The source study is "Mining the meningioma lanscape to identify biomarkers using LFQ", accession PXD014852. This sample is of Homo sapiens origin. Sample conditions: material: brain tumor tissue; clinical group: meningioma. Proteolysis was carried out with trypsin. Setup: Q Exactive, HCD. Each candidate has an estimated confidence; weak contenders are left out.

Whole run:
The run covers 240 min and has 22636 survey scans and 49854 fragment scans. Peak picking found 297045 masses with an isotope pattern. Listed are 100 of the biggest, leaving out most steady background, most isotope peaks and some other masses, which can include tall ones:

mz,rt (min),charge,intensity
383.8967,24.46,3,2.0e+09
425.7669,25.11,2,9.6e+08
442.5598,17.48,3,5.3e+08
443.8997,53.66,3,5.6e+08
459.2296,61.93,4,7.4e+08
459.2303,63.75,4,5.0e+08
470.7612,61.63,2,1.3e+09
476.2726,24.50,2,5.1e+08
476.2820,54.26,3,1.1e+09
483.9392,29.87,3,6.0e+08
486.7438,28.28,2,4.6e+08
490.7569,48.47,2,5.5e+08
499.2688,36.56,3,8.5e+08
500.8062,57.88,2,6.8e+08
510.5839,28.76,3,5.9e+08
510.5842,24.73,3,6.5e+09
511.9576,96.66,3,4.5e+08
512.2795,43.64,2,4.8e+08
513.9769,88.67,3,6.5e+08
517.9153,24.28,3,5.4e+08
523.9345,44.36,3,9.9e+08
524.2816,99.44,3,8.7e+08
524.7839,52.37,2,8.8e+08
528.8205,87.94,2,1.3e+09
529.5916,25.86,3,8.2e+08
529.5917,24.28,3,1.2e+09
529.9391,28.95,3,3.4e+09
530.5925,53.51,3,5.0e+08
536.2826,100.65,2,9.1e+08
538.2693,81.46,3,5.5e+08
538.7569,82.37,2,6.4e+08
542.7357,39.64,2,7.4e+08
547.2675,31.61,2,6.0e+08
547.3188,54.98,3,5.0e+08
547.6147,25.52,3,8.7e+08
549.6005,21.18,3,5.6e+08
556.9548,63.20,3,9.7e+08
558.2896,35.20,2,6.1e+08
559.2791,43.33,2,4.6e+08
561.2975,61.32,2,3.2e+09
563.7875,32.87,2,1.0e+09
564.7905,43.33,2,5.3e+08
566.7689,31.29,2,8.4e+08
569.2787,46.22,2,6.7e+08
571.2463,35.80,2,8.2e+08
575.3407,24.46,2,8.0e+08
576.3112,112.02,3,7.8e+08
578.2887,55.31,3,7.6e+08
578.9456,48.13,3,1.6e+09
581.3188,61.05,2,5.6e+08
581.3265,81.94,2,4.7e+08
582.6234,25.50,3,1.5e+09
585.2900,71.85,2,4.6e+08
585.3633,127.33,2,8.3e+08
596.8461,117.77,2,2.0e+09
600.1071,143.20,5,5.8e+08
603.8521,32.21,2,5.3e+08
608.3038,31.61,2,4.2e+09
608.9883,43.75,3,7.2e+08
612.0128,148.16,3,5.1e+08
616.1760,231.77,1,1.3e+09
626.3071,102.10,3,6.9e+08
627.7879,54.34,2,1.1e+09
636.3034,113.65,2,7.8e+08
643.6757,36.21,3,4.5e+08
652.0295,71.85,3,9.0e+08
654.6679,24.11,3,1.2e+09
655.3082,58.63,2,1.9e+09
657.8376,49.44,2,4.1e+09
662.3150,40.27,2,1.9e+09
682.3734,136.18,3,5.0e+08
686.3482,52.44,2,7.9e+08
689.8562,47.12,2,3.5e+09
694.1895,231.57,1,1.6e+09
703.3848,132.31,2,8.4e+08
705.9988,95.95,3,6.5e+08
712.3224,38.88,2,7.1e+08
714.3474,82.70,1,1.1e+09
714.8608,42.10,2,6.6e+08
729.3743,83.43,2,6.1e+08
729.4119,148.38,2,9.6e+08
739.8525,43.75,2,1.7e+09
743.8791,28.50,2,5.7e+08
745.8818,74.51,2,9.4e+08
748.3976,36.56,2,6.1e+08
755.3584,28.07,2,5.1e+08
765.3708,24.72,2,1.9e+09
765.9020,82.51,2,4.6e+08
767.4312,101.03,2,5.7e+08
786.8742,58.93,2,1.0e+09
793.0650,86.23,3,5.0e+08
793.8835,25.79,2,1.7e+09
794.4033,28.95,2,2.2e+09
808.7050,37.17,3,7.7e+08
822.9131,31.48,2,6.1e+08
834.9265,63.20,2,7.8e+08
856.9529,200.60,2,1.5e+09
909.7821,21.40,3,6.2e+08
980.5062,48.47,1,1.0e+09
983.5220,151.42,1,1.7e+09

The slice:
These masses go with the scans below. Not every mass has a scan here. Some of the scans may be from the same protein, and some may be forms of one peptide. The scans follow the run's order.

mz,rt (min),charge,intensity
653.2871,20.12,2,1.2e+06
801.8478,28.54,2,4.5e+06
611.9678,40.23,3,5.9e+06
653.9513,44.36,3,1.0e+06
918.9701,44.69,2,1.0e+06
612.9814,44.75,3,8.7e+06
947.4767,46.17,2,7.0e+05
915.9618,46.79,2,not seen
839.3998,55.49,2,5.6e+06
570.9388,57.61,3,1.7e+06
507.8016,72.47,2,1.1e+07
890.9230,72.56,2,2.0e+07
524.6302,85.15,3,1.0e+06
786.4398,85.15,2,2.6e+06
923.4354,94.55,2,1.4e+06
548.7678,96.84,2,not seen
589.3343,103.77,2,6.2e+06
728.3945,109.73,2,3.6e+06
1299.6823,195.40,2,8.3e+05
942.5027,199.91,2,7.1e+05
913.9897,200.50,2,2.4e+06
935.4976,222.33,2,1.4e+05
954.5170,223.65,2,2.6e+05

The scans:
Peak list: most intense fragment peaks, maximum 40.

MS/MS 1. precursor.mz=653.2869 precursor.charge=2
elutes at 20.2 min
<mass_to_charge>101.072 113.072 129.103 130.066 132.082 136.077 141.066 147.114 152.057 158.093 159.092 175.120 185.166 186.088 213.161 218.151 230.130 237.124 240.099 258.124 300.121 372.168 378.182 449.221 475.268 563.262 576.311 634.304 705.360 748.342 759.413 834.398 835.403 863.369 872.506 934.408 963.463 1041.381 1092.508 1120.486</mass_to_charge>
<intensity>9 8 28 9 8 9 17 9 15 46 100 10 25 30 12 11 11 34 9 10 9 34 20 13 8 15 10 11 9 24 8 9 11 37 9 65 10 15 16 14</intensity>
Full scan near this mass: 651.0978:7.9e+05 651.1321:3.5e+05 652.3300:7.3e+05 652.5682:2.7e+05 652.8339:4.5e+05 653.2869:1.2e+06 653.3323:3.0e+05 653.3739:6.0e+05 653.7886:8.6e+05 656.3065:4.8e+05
Explained peaks:
| m/z | ion |
|---|---|
| 147.114 | y1 |
| 218.151 | y2 |
| 378.182 | y3 |
| 449.221 | y4 |
| 563.262 | y5 |
| 634.304 | y6 |
| 748.342 | y7 |
| 863.369 | y8 |
| 934.408 | y9 |
| 1120.486 | y10 |
| 186.088 | b2 |
| 372.168 | b3 |
| 129.103 | y1-H2O |
| 158.093 | a2 |
| 230.130 | internal-AW-CO |
| 258.124 | internal-AW |
| 159.092 | imm(W) |
Hits:
1) NAWADNANAC(cam)AK | 0.99
Protein: Phosphatidylinositol-3-phosphatase SAC1 (SACM1L, Q9NTJ5)

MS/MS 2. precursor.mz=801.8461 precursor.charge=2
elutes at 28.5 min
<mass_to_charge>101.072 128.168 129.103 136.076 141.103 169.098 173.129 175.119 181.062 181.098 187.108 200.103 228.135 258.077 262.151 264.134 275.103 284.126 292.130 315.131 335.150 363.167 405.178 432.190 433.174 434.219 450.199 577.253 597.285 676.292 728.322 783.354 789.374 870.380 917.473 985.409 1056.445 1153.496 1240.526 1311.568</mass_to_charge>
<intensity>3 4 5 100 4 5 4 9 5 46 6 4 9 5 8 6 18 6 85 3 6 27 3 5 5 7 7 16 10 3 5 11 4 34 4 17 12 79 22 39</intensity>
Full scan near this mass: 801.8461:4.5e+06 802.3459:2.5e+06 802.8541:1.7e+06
Explained peaks:
| m/z | ion |
|---|---|
| 175.119 | y1 |
| 335.150 | y2 |
| 434.219 | y3 |
| 597.285 | y4 |
| 783.354 | y6 |
| 870.380 | y7 |
| 985.409 | y8 |
| 1056.445 | y9 |
| 1153.496 | y10 |
| 577.253 | y10 2+ |
| 1240.526 | y11 |
| 1311.568 | y12 |
| 292.130 | b2 |
| 363.167 | b3 |
| 450.199 | b4 |
| 275.103 | b2-NH3 |
| 432.190 | b4-H2O |
| 433.174 | b4-NH3 |
| 264.134 | a2 |
| 141.103 | internal-PA-CO |
| 169.098 | internal-PA |
| 200.103 | internal-QA |
| 284.126 | internal-PAD |
| 101.072 | imm(Q) |
| 136.076 | imm(Y) |
Hits:
1) YQASPADSGEYVC(cam)R | 0.99
Protein: Basement membrane-specific heparan sulfate proteoglycan core protein (HSPG2, P98160)

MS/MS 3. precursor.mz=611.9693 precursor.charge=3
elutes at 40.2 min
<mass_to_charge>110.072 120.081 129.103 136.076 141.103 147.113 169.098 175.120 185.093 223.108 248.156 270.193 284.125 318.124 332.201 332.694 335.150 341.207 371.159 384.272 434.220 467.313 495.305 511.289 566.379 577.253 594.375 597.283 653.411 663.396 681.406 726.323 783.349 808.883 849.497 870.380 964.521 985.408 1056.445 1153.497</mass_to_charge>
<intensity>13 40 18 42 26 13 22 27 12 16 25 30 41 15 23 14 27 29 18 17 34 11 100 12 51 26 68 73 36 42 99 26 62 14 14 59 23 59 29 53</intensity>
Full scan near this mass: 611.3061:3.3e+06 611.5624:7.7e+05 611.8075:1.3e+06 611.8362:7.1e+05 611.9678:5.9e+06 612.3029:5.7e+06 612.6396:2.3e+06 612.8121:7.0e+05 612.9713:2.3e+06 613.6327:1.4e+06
Explained peaks:
| m/z | ion |
|---|---|
| 175.120 | y1 |
| 335.150 | y2 |
| 434.220 | y3 |
| 597.283 | y4 |
| 726.323 | y5 |
| 783.349 | y6 |
| 870.380 | y7 |
| 985.408 | y8 |
| 1056.445 | y9 |
| 1153.497 | y10 |
| 577.253 | y10 2+ |
| 270.193 | b2 |
| 495.305 | b4 |
| 248.156 | b4 2+ |
| 594.375 | b5 |
| 681.406 | b6 |
| 341.207 | b6 2+ |
| 849.497 | b8 |
| 964.521 | b9 |
| 318.124 | y2-NH3 |
| 663.396 | b6-H2O |
| 332.201 | b6-H2O 2+ |
| 332.694 | b6-NH3 2+ |
| 467.313 | a4 |
| 566.379 | a5 |
| 653.411 | a6 |
| 141.103 | internal-PA-CO |
| 169.098 | internal-PA |
| 185.093 | internal-SP |
| 284.125 | internal-PAD |
| 371.159 | internal-SPAD |
| 136.076 | imm(Y) |
Hits:
1) RLPQVSPADSGEYVC(cam)R | 0.99
Protein: Basement membrane-specific heparan sulfate proteoglycan core protein (HSPG2, P98160)

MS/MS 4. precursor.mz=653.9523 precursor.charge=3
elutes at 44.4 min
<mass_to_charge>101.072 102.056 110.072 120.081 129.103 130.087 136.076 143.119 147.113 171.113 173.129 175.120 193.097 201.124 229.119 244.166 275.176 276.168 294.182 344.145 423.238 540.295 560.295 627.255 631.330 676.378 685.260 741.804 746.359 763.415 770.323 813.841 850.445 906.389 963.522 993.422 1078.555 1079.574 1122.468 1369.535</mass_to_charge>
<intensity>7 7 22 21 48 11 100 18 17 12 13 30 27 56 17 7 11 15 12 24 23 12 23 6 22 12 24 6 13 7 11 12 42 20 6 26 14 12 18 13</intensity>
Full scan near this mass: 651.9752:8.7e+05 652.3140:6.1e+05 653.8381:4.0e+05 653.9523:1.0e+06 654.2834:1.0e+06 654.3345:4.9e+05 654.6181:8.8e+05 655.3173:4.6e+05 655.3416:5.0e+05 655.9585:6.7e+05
Explained peaks:
| m/z | ion |
|---|---|
| 175.120 | y1 |
| 276.168 | y2 |
| 423.238 | y3 |
| 560.295 | y4 |
| 631.330 | y5 |
| 746.359 | y6 |
| 906.389 | y7 |
| 993.422 | y8 |
| 1122.468 | y9 |
| 1369.535 | y11 |
| 685.260 | y11 2+ |
| 741.804 | y12 2+ |
| 770.323 | y13 2+ |
| 813.841 | y14 2+ |
| 171.113 | b2 |
| 143.119 | a2 |
| 173.129 | internal-LS-CO |
| 201.124 | internal-LS |
| 102.056 | imm(E) |
| 110.072 | imm(H) |
| 120.081 | imm(F) |
| 136.076 | imm(Y) |
Hits:
1) IGYSGLSC(cam)ESC(cam)DAHFTR | 0.99
Protein: Basement membrane-specific heparan sulfate proteoglycan core protein (HSPG2, P98160)

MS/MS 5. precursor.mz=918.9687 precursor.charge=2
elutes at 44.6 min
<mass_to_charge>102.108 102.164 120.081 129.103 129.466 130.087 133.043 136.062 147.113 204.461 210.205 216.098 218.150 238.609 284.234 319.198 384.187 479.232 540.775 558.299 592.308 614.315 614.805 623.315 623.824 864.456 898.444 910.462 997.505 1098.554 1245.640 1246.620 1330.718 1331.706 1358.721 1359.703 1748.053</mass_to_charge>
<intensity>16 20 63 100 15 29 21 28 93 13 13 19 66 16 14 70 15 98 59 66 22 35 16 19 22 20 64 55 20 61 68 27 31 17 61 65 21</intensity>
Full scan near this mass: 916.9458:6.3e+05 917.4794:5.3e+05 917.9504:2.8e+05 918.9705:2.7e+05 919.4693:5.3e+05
Explained peaks:
| m/z | ion |
|---|---|
| 147.113 | y1 |
| 218.150 | y2 |
| 319.198 | y3 |
| 479.232 | y4 |
| 592.308 | y5 |
| 216.098 | b2 |
| 558.299 | b5 |
| 898.444 | b9 |
| 997.505 | b10 |
| 1098.554 | b11 |
| 623.315 | b12 2+ |
| 129.103 | y1-H2O |
| 130.087 | y1-NH3 |
| 384.187 | b4-H2O |
| 540.775 | b11-H2O 2+ |
| 614.315 | b12-H2O 2+ |
| 614.805 | b12-NH3 2+ |
| 910.462 | prec-NH3 2+ |
| 120.081 | imm(F) |
| 133.043 | imm(C(cam)) |
Hits:
1) SQSVRPGADVTFIC(cam)TAK | 0.99
Protein: Basement membrane-specific heparan sulfate proteoglycan core protein (HSPG2, P98160)

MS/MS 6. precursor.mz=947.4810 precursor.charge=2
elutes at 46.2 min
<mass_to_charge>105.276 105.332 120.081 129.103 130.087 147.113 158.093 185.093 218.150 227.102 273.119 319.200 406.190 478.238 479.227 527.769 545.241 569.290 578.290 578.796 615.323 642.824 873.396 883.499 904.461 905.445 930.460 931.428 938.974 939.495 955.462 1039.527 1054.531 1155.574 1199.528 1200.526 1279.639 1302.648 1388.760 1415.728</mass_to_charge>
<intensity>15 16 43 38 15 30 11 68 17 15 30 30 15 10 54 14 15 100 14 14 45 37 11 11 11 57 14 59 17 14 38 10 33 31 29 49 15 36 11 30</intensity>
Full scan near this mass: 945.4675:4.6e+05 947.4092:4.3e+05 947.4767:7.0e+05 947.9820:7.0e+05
Compared with scan 5, this peptide measures about 57.02 Da heavier. The peaks in common include that scan's y1, y2, y3 and y4. Moved by the same mass: scan 5's b2 to 273.119, b5 to 615.323, b9 to 955.462, b10 to 1054.531, b11 to 1155.574.
Explained peaks:
| m/z | ion |
|---|---|
| 147.113 | y1 |
| 218.150 | y2 |
| 319.200 | y3 |
| 479.227 | y4 |
| 939.495 | y8 |
| 1279.639 | y12 |
| 273.119 | b2 |
| 615.323 | b5 |
| 955.462 | b9 |
| 478.238 | b9 2+ |
| 1054.531 | b10 |
| 527.769 | b10 2+ |
| 1155.574 | b11 |
| 578.290 | b11 2+ |
| 1302.648 | b12 |
| 1415.728 | b13 |
| 129.103 | y1-H2O |
| 130.087 | y1-NH3 |
| 569.290 | b11-H2O 2+ |
| 642.824 | b12-H2O 2+ |
| 938.974 | prec-NH3 2+ |
| 120.081 | imm(F) |
| 578.796 | b11 2+ iso1 |
Hits:
1) (cam)-SQSVRPGADVTFIC(cam)TAK | 0.75
Protein: Basement membrane-specific heparan sulfate proteoglycan core protein (HSPG2, P98160), if the peptide is right

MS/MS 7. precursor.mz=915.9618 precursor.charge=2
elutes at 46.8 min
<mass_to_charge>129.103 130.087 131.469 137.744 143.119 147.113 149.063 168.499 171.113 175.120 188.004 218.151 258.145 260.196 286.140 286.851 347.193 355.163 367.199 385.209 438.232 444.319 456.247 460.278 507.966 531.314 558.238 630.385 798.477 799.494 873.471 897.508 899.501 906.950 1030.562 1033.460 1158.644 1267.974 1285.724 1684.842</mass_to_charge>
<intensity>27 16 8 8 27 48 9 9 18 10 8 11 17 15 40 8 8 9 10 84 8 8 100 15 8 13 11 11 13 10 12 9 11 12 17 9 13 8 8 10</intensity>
Explained peaks:
| m/z | ion |
|---|---|
| 147.113 | y1 |
| 260.196 | y2 |
| 444.319 | y4 |
| 798.477 | y7 |
| 1030.562 | y9 |
| 1158.644 | y10 |
| 171.113 | b2 |
| 558.238 | b5 |
| 1033.460 | b9 |
| 1684.842 | b15 |
| 129.103 | y1-H2O |
| 130.087 | y1-NH3 |
| 143.119 | a2 |
| 906.950 | prec-H2O 2+ |
| 355.163 | internal-PEQ |
Hits:
1) AVEEEDKMTPEQLAIK | 0.99
Protein: 26S proteasome non-ATPase regulatory subunit 14 (PSMD14, O00487)

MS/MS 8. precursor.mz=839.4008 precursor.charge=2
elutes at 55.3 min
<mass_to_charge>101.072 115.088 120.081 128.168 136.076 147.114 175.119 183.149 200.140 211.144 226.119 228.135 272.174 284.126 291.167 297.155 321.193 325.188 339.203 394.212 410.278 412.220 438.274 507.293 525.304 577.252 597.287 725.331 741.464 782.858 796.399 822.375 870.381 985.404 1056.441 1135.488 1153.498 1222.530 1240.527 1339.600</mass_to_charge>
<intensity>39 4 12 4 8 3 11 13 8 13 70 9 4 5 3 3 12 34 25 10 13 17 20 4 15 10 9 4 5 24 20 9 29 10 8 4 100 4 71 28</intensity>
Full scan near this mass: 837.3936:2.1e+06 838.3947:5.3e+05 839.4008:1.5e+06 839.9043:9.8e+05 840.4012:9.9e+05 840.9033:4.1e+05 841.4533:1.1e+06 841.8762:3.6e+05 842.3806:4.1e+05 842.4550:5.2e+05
Relative to scan 3, this peptide measures about 156.10 Da lighter. Shared peaks include scan 3's y1, y4, y7, y8, y9, y10 and y10 2+. Moved by the same mass: that scan's b4 to 339.203 (b3 here), b5 to 438.274 (b4 here), b6 to 525.304 (b5 here).
Explained peaks:
| m/z | ion |
|---|---|
| 175.119 | y1 |
| 597.287 | y4 |
| 870.381 | y7 |
| 985.404 | y8 |
| 1056.441 | y9 |
| 1153.498 | y10 |
| 577.252 | y10 2+ |
| 1240.527 | y11 |
| 1339.600 | y12 |
| 782.858 | y14 2+ |
| 211.144 | b2 |
| 339.203 | b3 |
| 438.274 | b4 |
| 525.304 | b5 |
| 1135.488 | y10-H2O |
| 725.331 | y13-H2O 2+ |
| 321.193 | b3-H2O |
| 507.293 | b5-H2O |
| 183.149 | a2 |
| 410.278 | a4 |
| 200.140 | internal-QV-CO |
| 226.119 | internal-PQ |
| 228.135 | internal-QV |
| 284.126 | internal-PAD |
| 325.188 | internal-PQV |
| 412.220 | internal-PQVS |
| 101.072 | imm(Q) |
| 136.076 | imm(Y) |
Hits:
1) LPQVSPADSGEYVC(cam)R | 0.99
Protein: Basement membrane-specific heparan sulfate proteoglycan core protein (HSPG2, P98160)

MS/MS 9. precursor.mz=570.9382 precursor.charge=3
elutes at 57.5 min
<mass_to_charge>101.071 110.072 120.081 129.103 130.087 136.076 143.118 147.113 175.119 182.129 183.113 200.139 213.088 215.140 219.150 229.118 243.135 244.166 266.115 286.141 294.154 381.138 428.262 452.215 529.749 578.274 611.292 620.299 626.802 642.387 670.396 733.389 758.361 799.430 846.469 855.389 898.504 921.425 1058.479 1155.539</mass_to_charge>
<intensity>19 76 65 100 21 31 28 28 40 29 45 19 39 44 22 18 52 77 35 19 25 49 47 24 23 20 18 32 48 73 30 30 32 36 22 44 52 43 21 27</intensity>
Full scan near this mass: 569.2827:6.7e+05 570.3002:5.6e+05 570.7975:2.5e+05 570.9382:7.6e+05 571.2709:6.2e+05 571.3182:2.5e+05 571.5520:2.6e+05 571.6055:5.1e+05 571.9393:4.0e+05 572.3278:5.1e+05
Explained peaks:
| m/z | ion |
|---|---|
| 175.119 | y1 |
| 611.292 | y4 |
| 758.361 | y5 |
| 921.425 | y6 |
| 1058.479 | y7 |
| 529.749 | y7 2+ |
| 1155.539 | y8 |
| 578.274 | y8 2+ |
| 626.802 | y9 2+ |
| 452.215 | y6-H2O 2+ |
| 101.071 | a1 |
| 200.139 | a2 |
| 110.072 | imm(H) |
| 120.081 | imm(F) |
| 136.076 | imm(Y) |
Hits:
1) QVSGSPPHYFYWSR | 0.99
Protein: Basement membrane-specific heparan sulfate proteoglycan core protein (HSPG2, P98160)

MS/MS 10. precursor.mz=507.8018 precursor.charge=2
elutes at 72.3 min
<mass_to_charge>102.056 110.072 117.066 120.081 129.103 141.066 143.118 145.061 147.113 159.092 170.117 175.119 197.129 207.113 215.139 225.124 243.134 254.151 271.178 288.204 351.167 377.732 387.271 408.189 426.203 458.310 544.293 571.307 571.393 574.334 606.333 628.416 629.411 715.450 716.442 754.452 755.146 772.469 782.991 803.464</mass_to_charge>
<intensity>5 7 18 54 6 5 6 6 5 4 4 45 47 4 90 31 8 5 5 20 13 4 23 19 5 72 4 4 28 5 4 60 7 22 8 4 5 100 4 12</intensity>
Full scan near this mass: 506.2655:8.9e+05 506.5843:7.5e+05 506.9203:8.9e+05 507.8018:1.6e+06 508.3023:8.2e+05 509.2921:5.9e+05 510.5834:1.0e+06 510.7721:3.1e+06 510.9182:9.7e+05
Explained peaks:
| m/z | ion |
|---|---|
| 175.119 | y1 |
| 288.204 | y2 |
| 387.271 | y3 |
| 458.310 | y4 |
| 571.393 | y5 |
| 628.416 | y6 |
| 715.450 | y7 |
| 772.469 | y8 |
| 243.134 | b2 |
| 271.178 | y2-NH3 |
| 754.452 | y8-H2O |
| 377.732 | y8-H2O 2+ |
| 225.124 | b2-H2O |
| 426.203 | b5-H2O |
| 102.056 | a1 |
| 215.139 | a2 |
| 117.066 | internal-GS-CO |
| 145.061 | internal-GS |
Hits:
1) ELGSGLAVLR | 0.99
Protein: Basement membrane-specific heparan sulfate proteoglycan core protein (HSPG2, P98160)

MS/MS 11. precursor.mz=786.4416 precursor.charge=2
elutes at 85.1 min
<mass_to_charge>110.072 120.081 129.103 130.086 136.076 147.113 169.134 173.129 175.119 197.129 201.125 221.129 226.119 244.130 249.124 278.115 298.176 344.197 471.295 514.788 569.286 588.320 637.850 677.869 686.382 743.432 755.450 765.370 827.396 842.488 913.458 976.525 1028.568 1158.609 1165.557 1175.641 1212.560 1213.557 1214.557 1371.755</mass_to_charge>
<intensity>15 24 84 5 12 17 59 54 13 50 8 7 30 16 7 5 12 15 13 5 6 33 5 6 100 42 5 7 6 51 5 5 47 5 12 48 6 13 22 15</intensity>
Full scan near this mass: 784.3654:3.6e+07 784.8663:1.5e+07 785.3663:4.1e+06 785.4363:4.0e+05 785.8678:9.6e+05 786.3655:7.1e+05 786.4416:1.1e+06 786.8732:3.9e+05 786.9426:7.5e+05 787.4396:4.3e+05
Explained peaks:
| m/z | ion |
|---|---|
| 147.113 | y1 |
| 471.295 | y4 |
| 755.450 | y6 |
| 842.488 | y7 |
| 1028.568 | y8 |
| 514.788 | y8 2+ |
| 1175.641 | y9 |
| 588.320 | y9 2+ |
| 637.850 | y10 2+ |
| 1371.755 | y11 |
| 686.382 | y11 2+ |
| 201.125 | b2 |
| 298.176 | b3 |
| 129.103 | y1-H2O |
| 130.086 | y1-NH3 |
| 1158.609 | y9-NH3 |
| 677.869 | y11-NH3 2+ |
| 173.129 | a2 |
| 169.134 | internal-PV-CO |
| 197.129 | internal-PV |
| 344.197 | internal-PVF |
| 120.081 | imm(F) |
Hits:
1) SIPVFWSQRPNLK | 0.99
Protein: Phosphatidylinositol-3-phosphatase SAC1 (SACM1L, Q9NTJ5)

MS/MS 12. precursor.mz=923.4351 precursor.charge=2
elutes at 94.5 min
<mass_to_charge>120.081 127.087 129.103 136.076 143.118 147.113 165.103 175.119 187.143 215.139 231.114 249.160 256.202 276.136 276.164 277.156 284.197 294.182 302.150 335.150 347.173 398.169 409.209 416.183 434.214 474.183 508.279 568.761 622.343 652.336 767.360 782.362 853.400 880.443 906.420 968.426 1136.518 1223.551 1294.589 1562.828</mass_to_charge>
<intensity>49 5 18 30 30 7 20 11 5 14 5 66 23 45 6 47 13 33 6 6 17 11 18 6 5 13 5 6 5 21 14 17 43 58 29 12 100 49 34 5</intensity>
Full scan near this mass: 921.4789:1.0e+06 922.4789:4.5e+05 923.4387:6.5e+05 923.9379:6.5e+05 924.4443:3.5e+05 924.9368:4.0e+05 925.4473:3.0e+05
Explained peaks:
| m/z | ion |
|---|---|
| 175.119 | y1 |
| 335.150 | y2 |
| 782.362 | y6 |
| 853.400 | y7 |
| 968.426 | y8 |
| 1136.518 | y10 |
| 568.761 | y10 2+ |
| 1223.551 | y11 |
| 1294.589 | y12 |
| 277.156 | b2 |
| 249.160 | a2 |
| 276.136 | internal-FQ |
| 347.173 | internal-FQA |
| 120.081 | imm(F) |
| 136.076 | imm(Y) |
Hits:
1) YIFQASPADAGQYVC(cam)R | 0.99
Protein: Basement membrane-specific heparan sulfate proteoglycan core protein (HSPG2, P98160)

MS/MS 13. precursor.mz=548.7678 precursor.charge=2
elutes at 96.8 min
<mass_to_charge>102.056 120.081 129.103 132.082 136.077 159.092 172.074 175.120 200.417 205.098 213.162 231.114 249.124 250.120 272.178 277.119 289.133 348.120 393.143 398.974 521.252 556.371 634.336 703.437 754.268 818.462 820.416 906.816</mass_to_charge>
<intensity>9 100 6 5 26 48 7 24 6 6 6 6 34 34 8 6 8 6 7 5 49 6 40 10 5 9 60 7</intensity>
Explained peaks:
| m/z | ion |
|---|---|
| 175.120 | y1 |
| 521.252 | y4 |
| 634.336 | y5 |
| 820.416 | y6 |
| 277.119 | b2 |
| 289.133 | y2-NH3 |
| 249.124 | a2 |
| 102.056 | imm(E) |
| 120.081 | imm(F) |
| 159.092 | imm(W) |
Hits:
1) FEWLSQMR | 0.99
Protein: Cytoplasmic dynein 1 heavy chain 1 (DYNC1H1, Q14204)

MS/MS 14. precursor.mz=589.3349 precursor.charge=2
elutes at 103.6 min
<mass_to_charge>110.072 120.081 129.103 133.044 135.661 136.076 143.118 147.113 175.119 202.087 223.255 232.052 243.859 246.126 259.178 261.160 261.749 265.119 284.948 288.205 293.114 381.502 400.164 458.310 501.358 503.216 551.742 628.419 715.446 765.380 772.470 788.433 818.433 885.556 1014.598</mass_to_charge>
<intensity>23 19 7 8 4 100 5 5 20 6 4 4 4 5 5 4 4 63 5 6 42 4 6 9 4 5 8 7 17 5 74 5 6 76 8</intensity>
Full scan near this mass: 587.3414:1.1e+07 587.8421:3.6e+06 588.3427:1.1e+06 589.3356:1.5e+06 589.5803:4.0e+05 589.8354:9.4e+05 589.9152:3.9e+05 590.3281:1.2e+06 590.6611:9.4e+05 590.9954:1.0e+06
Against scan 10, the neutral mass is about 163.07 Da heavier. The peaks in common include that scan's y1, y2, y4, y6, y7 and y8.
Explained peaks:
| m/z | ion |
|---|---|
| 175.119 | y1 |
| 288.205 | y2 |
| 458.310 | y4 |
| 628.419 | y6 |
| 715.446 | y7 |
| 772.470 | y8 |
| 885.556 | y9 |
| 1014.598 | y10 |
| 293.114 | b2 |
| 265.119 | a2 |
| 136.076 | imm(Y) |
Hits:
1) YELGSGLAVLR | 0.99
Protein: Basement membrane-specific heparan sulfate proteoglycan core protein (HSPG2, P98160)

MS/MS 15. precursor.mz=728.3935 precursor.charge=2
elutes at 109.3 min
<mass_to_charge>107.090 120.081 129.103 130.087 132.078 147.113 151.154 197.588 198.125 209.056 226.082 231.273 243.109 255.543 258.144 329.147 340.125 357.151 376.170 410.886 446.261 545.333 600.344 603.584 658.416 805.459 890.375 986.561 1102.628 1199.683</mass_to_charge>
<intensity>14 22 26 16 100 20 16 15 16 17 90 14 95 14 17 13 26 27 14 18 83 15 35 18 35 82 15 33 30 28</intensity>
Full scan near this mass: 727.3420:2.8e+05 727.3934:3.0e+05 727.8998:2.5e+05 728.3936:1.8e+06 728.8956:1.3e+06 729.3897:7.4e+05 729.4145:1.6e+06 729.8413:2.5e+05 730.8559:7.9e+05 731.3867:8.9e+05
Explained peaks:
| m/z | ion |
|---|---|
| 147.113 | y1 |
| 446.261 | y4 |
| 545.333 | y5 |
| 658.416 | y6 |
| 986.561 | y9 |
| 243.109 | b2 |
| 357.151 | b3 |
| 129.103 | y1-H2O |
| 130.087 | y1-NH3 |
| 258.144 | y2-H2O |
| 226.082 | b2-NH3 |
| 340.125 | b3-NH3 |
| 329.147 | internal-NDV |
Hits:
1) NQNLNDVLVGLEK | 0.99
Protein: Myc box-dependent-interacting protein 1 (BIN1, O00499)

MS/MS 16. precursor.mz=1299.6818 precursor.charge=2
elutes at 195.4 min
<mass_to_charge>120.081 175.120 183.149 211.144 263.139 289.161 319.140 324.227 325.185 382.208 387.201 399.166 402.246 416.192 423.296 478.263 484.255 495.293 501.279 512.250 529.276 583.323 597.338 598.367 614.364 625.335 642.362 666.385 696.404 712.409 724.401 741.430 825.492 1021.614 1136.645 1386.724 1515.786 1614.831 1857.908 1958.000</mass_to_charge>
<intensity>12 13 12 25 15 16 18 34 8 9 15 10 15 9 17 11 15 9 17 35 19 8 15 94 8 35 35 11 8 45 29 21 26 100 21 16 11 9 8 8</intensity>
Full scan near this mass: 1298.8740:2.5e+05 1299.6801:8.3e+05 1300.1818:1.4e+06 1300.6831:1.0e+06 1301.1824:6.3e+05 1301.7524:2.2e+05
Explained peaks:
| m/z | ion |
|---|---|
| 175.120 | y1 |
| 289.161 | y2 |
| 402.246 | y3 |
| 598.367 | y5 |
| 712.409 | y6 |
| 825.492 | y7 |
| 1021.614 | y9 |
| 1136.645 | y10 |
| 1386.724 | y12 |
| 1515.786 | y13 |
| 1614.831 | y14 |
| 319.140 | b3 |
| 416.192 | b4 |
| 529.276 | b5 |
| 642.362 | b6 |
| 741.430 | b7 |
| 399.166 | b4-NH3 |
| 512.250 | b5-NH3 |
| 625.335 | b6-NH3 |
| 724.401 | b7-NH3 |
| 501.279 | a5 |
| 614.364 | a6 |
| 183.149 | internal-PL-CO |
| 211.144 | internal-PL |
| 324.227 | internal-PLL |
| 325.185 | internal-NPL |
| 382.208 | internal-GNPL |
| 423.296 | internal-PLLV |
| 666.385 | internal-PLLVQD |
| 120.081 | imm(F) |
Hits:
1) FGNPLLVQDVESYDPVLNPVLNR | 0.99
Protein: Cytoplasmic dynein 1 heavy chain 1 (DYNC1H1, Q14204)

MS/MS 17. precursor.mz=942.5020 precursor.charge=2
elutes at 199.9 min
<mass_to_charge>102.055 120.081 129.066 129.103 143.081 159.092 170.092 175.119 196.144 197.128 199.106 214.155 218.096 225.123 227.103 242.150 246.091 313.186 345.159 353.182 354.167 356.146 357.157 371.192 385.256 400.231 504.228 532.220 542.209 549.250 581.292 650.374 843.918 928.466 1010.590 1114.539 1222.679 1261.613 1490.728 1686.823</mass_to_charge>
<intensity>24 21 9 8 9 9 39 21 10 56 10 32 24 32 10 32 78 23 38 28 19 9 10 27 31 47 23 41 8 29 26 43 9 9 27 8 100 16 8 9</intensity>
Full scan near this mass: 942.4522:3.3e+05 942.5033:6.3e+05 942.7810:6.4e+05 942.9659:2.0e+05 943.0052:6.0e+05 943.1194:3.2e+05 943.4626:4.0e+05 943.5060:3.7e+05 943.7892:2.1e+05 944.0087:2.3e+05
Explained peaks:
| m/z | ion |
|---|---|
| 175.119 | y1 |
| 400.231 | y3 |
| 1010.590 | y9 |
| 1222.679 | y11 |
| 246.091 | b2 |
| 345.159 | b3 |
| 549.250 | b5 |
| 218.096 | a2 |
| 102.055 | imm(E) |
| 120.081 | imm(F) |
Hits:
1) (cam)-GMVFGIPDGVLELVPQR | 0.35
Protein: Basement membrane-specific heparan sulfate proteoglycan core protein (HSPG2, P98160), if the peptide is right

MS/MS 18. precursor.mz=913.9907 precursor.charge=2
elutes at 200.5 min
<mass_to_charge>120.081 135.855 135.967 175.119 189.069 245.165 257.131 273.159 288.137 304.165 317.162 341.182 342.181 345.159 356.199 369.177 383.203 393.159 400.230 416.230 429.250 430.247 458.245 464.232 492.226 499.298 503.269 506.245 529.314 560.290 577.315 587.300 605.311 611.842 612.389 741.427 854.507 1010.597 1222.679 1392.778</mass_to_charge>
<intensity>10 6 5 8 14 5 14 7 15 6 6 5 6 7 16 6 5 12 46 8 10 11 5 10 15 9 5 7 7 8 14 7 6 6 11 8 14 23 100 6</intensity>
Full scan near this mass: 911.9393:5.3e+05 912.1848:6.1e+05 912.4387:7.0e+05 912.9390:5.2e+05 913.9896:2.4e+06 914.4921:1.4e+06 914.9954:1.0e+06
Explained peaks:
| m/z | ion |
|---|---|
| 175.119 | y1 |
| 400.230 | y3 |
| 499.298 | y4 |
| 741.427 | y6 |
| 854.507 | y7 |
| 1010.597 | y9 |
| 1222.679 | y11 |
| 611.842 | y11 2+ |
| 1392.778 | y13 |
| 189.069 | b2 |
| 288.137 | b3 |
| 492.226 | b5 |
| 605.311 | b6 |
| 383.203 | y3-NH3 |
| 587.300 | b6-H2O |
| 464.232 | a5 |
| 577.315 | a6 |
| 304.165 | internal-VFG |
| 369.177 | internal-PDGV |
| 120.081 | imm(F) |
Hits:
1) GMVFGIPDGVLELVPQR | 0.90
Protein: Basement membrane-specific heparan sulfate proteoglycan core protein (HSPG2, P98160)

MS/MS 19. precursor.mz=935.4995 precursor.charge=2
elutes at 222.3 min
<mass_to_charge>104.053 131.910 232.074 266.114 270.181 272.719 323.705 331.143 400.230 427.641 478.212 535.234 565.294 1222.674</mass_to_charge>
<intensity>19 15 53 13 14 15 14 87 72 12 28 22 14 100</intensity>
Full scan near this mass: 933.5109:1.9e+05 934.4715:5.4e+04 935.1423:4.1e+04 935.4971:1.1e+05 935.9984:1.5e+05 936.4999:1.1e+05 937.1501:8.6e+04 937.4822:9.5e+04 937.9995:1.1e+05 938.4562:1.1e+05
Explained peaks:
| m/z | ion |
|---|---|
| 400.230 | y3 |
| 1222.674 | y11 |
| 232.074 | b2 |
| 331.143 | b3 |
| 478.212 | b4 |
| 535.234 | b5 |
| 270.181 | internal-GVL |
| 104.053 | imm(M) |
Hits:
1) (carb)-GMVFGIPDGVLELVPQR | 0.40
Protein: Basement membrane-specific heparan sulfate proteoglycan core protein (HSPG2, P98160), if the peptide is right

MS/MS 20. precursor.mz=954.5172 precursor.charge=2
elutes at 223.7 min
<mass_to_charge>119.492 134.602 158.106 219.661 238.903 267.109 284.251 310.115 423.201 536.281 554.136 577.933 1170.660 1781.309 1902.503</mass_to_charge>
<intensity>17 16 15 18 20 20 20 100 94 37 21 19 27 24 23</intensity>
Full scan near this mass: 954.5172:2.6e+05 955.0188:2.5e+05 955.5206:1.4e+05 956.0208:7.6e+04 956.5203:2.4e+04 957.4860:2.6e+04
Explained peaks:
| m/z | ion |
|---|---|
| 1170.660 | y10 |
| 310.115 | b2 |
| 423.201 | b3 |
| 536.281 | b4 |
Hits:
1) (carb)-EHLLMALADLDELLIR | 0.40
Protein: Basement membrane-specific heparan sulfate proteoglycan core protein (HSPG2, P98160), if the peptide is right

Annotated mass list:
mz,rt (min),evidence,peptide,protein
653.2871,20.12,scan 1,NAWADNANAC(cam)AK,SACM1L
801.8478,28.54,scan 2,YQASPADSGEYVC(cam)R,HSPG2
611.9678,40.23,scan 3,RLPQVSPADSGEYVC(cam)R,HSPG2
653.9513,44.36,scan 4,IGYSGLSC(cam)ESC(cam)DAHFTR,HSPG2
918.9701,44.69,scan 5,SQSVRPGADVTFIC(cam)TAK,HSPG2
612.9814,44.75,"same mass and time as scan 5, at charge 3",SQSVRPGADVTFIC(cam)TAK,HSPG2
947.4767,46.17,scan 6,(cam)-SQSVRPGADVTFIC(cam)TAK (uncertain),"HSPG2, if the peptide is right"
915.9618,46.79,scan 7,AVEEEDKMTPEQLAIK,PSMD14
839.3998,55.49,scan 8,LPQVSPADSGEYVC(cam)R,HSPG2
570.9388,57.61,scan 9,QVSGSPPHYFYWSR,HSPG2
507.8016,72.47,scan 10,ELGSGLAVLR,HSPG2
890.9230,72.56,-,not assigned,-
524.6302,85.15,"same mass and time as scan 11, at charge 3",SIPVFWSQRPNLK,SACM1L
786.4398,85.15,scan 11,SIPVFWSQRPNLK,SACM1L
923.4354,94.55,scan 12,YIFQASPADAGQYVC(cam)R,HSPG2
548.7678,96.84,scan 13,FEWLSQMR,DYNC1H1
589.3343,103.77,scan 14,YELGSGLAVLR,HSPG2
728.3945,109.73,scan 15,NQNLNDVLVGLEK,BIN1
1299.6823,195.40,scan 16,FGNPLLVQDVESYDPVLNPVLNR,DYNC1H1
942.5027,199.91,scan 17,(cam)-GMVFGIPDGVLELVPQR (only a guess),"HSPG2, if the peptide is right"
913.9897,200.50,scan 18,GMVFGIPDGVLELVPQR,HSPG2
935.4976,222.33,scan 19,(carb)-GMVFGIPDGVLELVPQR (only a guess),"HSPG2, if the peptide is right"
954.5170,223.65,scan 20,(carb)-EHLLMALADLDELLIR (only a guess),"HSPG2, if the peptide is right"

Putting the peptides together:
- Scans 1 and 11: 2 peptides of Phosphatidylinositol-3-phosphatase SAC1 (SACM1L, Q9NTJ5). These scans cover residues 259-271 and 436-447 of its 587 residues.
- Scans 2, 3, 4, 5, 8, 9, 10, 12, 14 and 18: 10 peptides of Basement membrane-specific heparan sulfate proteoglycan core protein (HSPG2, P98160). These scans cover residues 486-502, 735-751, 1699-1712, 1780-1796, 2103-2118, 2297-2312, 2395-2408 and 3993-4003 of its 4391 residues. Scans 6, 17, 19 and 20 may belong here too.
- Scans 13 and 16: 2 peptides of Cytoplasmic dynein 1 heavy chain 1 (DYNC1H1, Q14204). These scans cover residues 1836-1843 and 3629-3651 of its 4646 residues.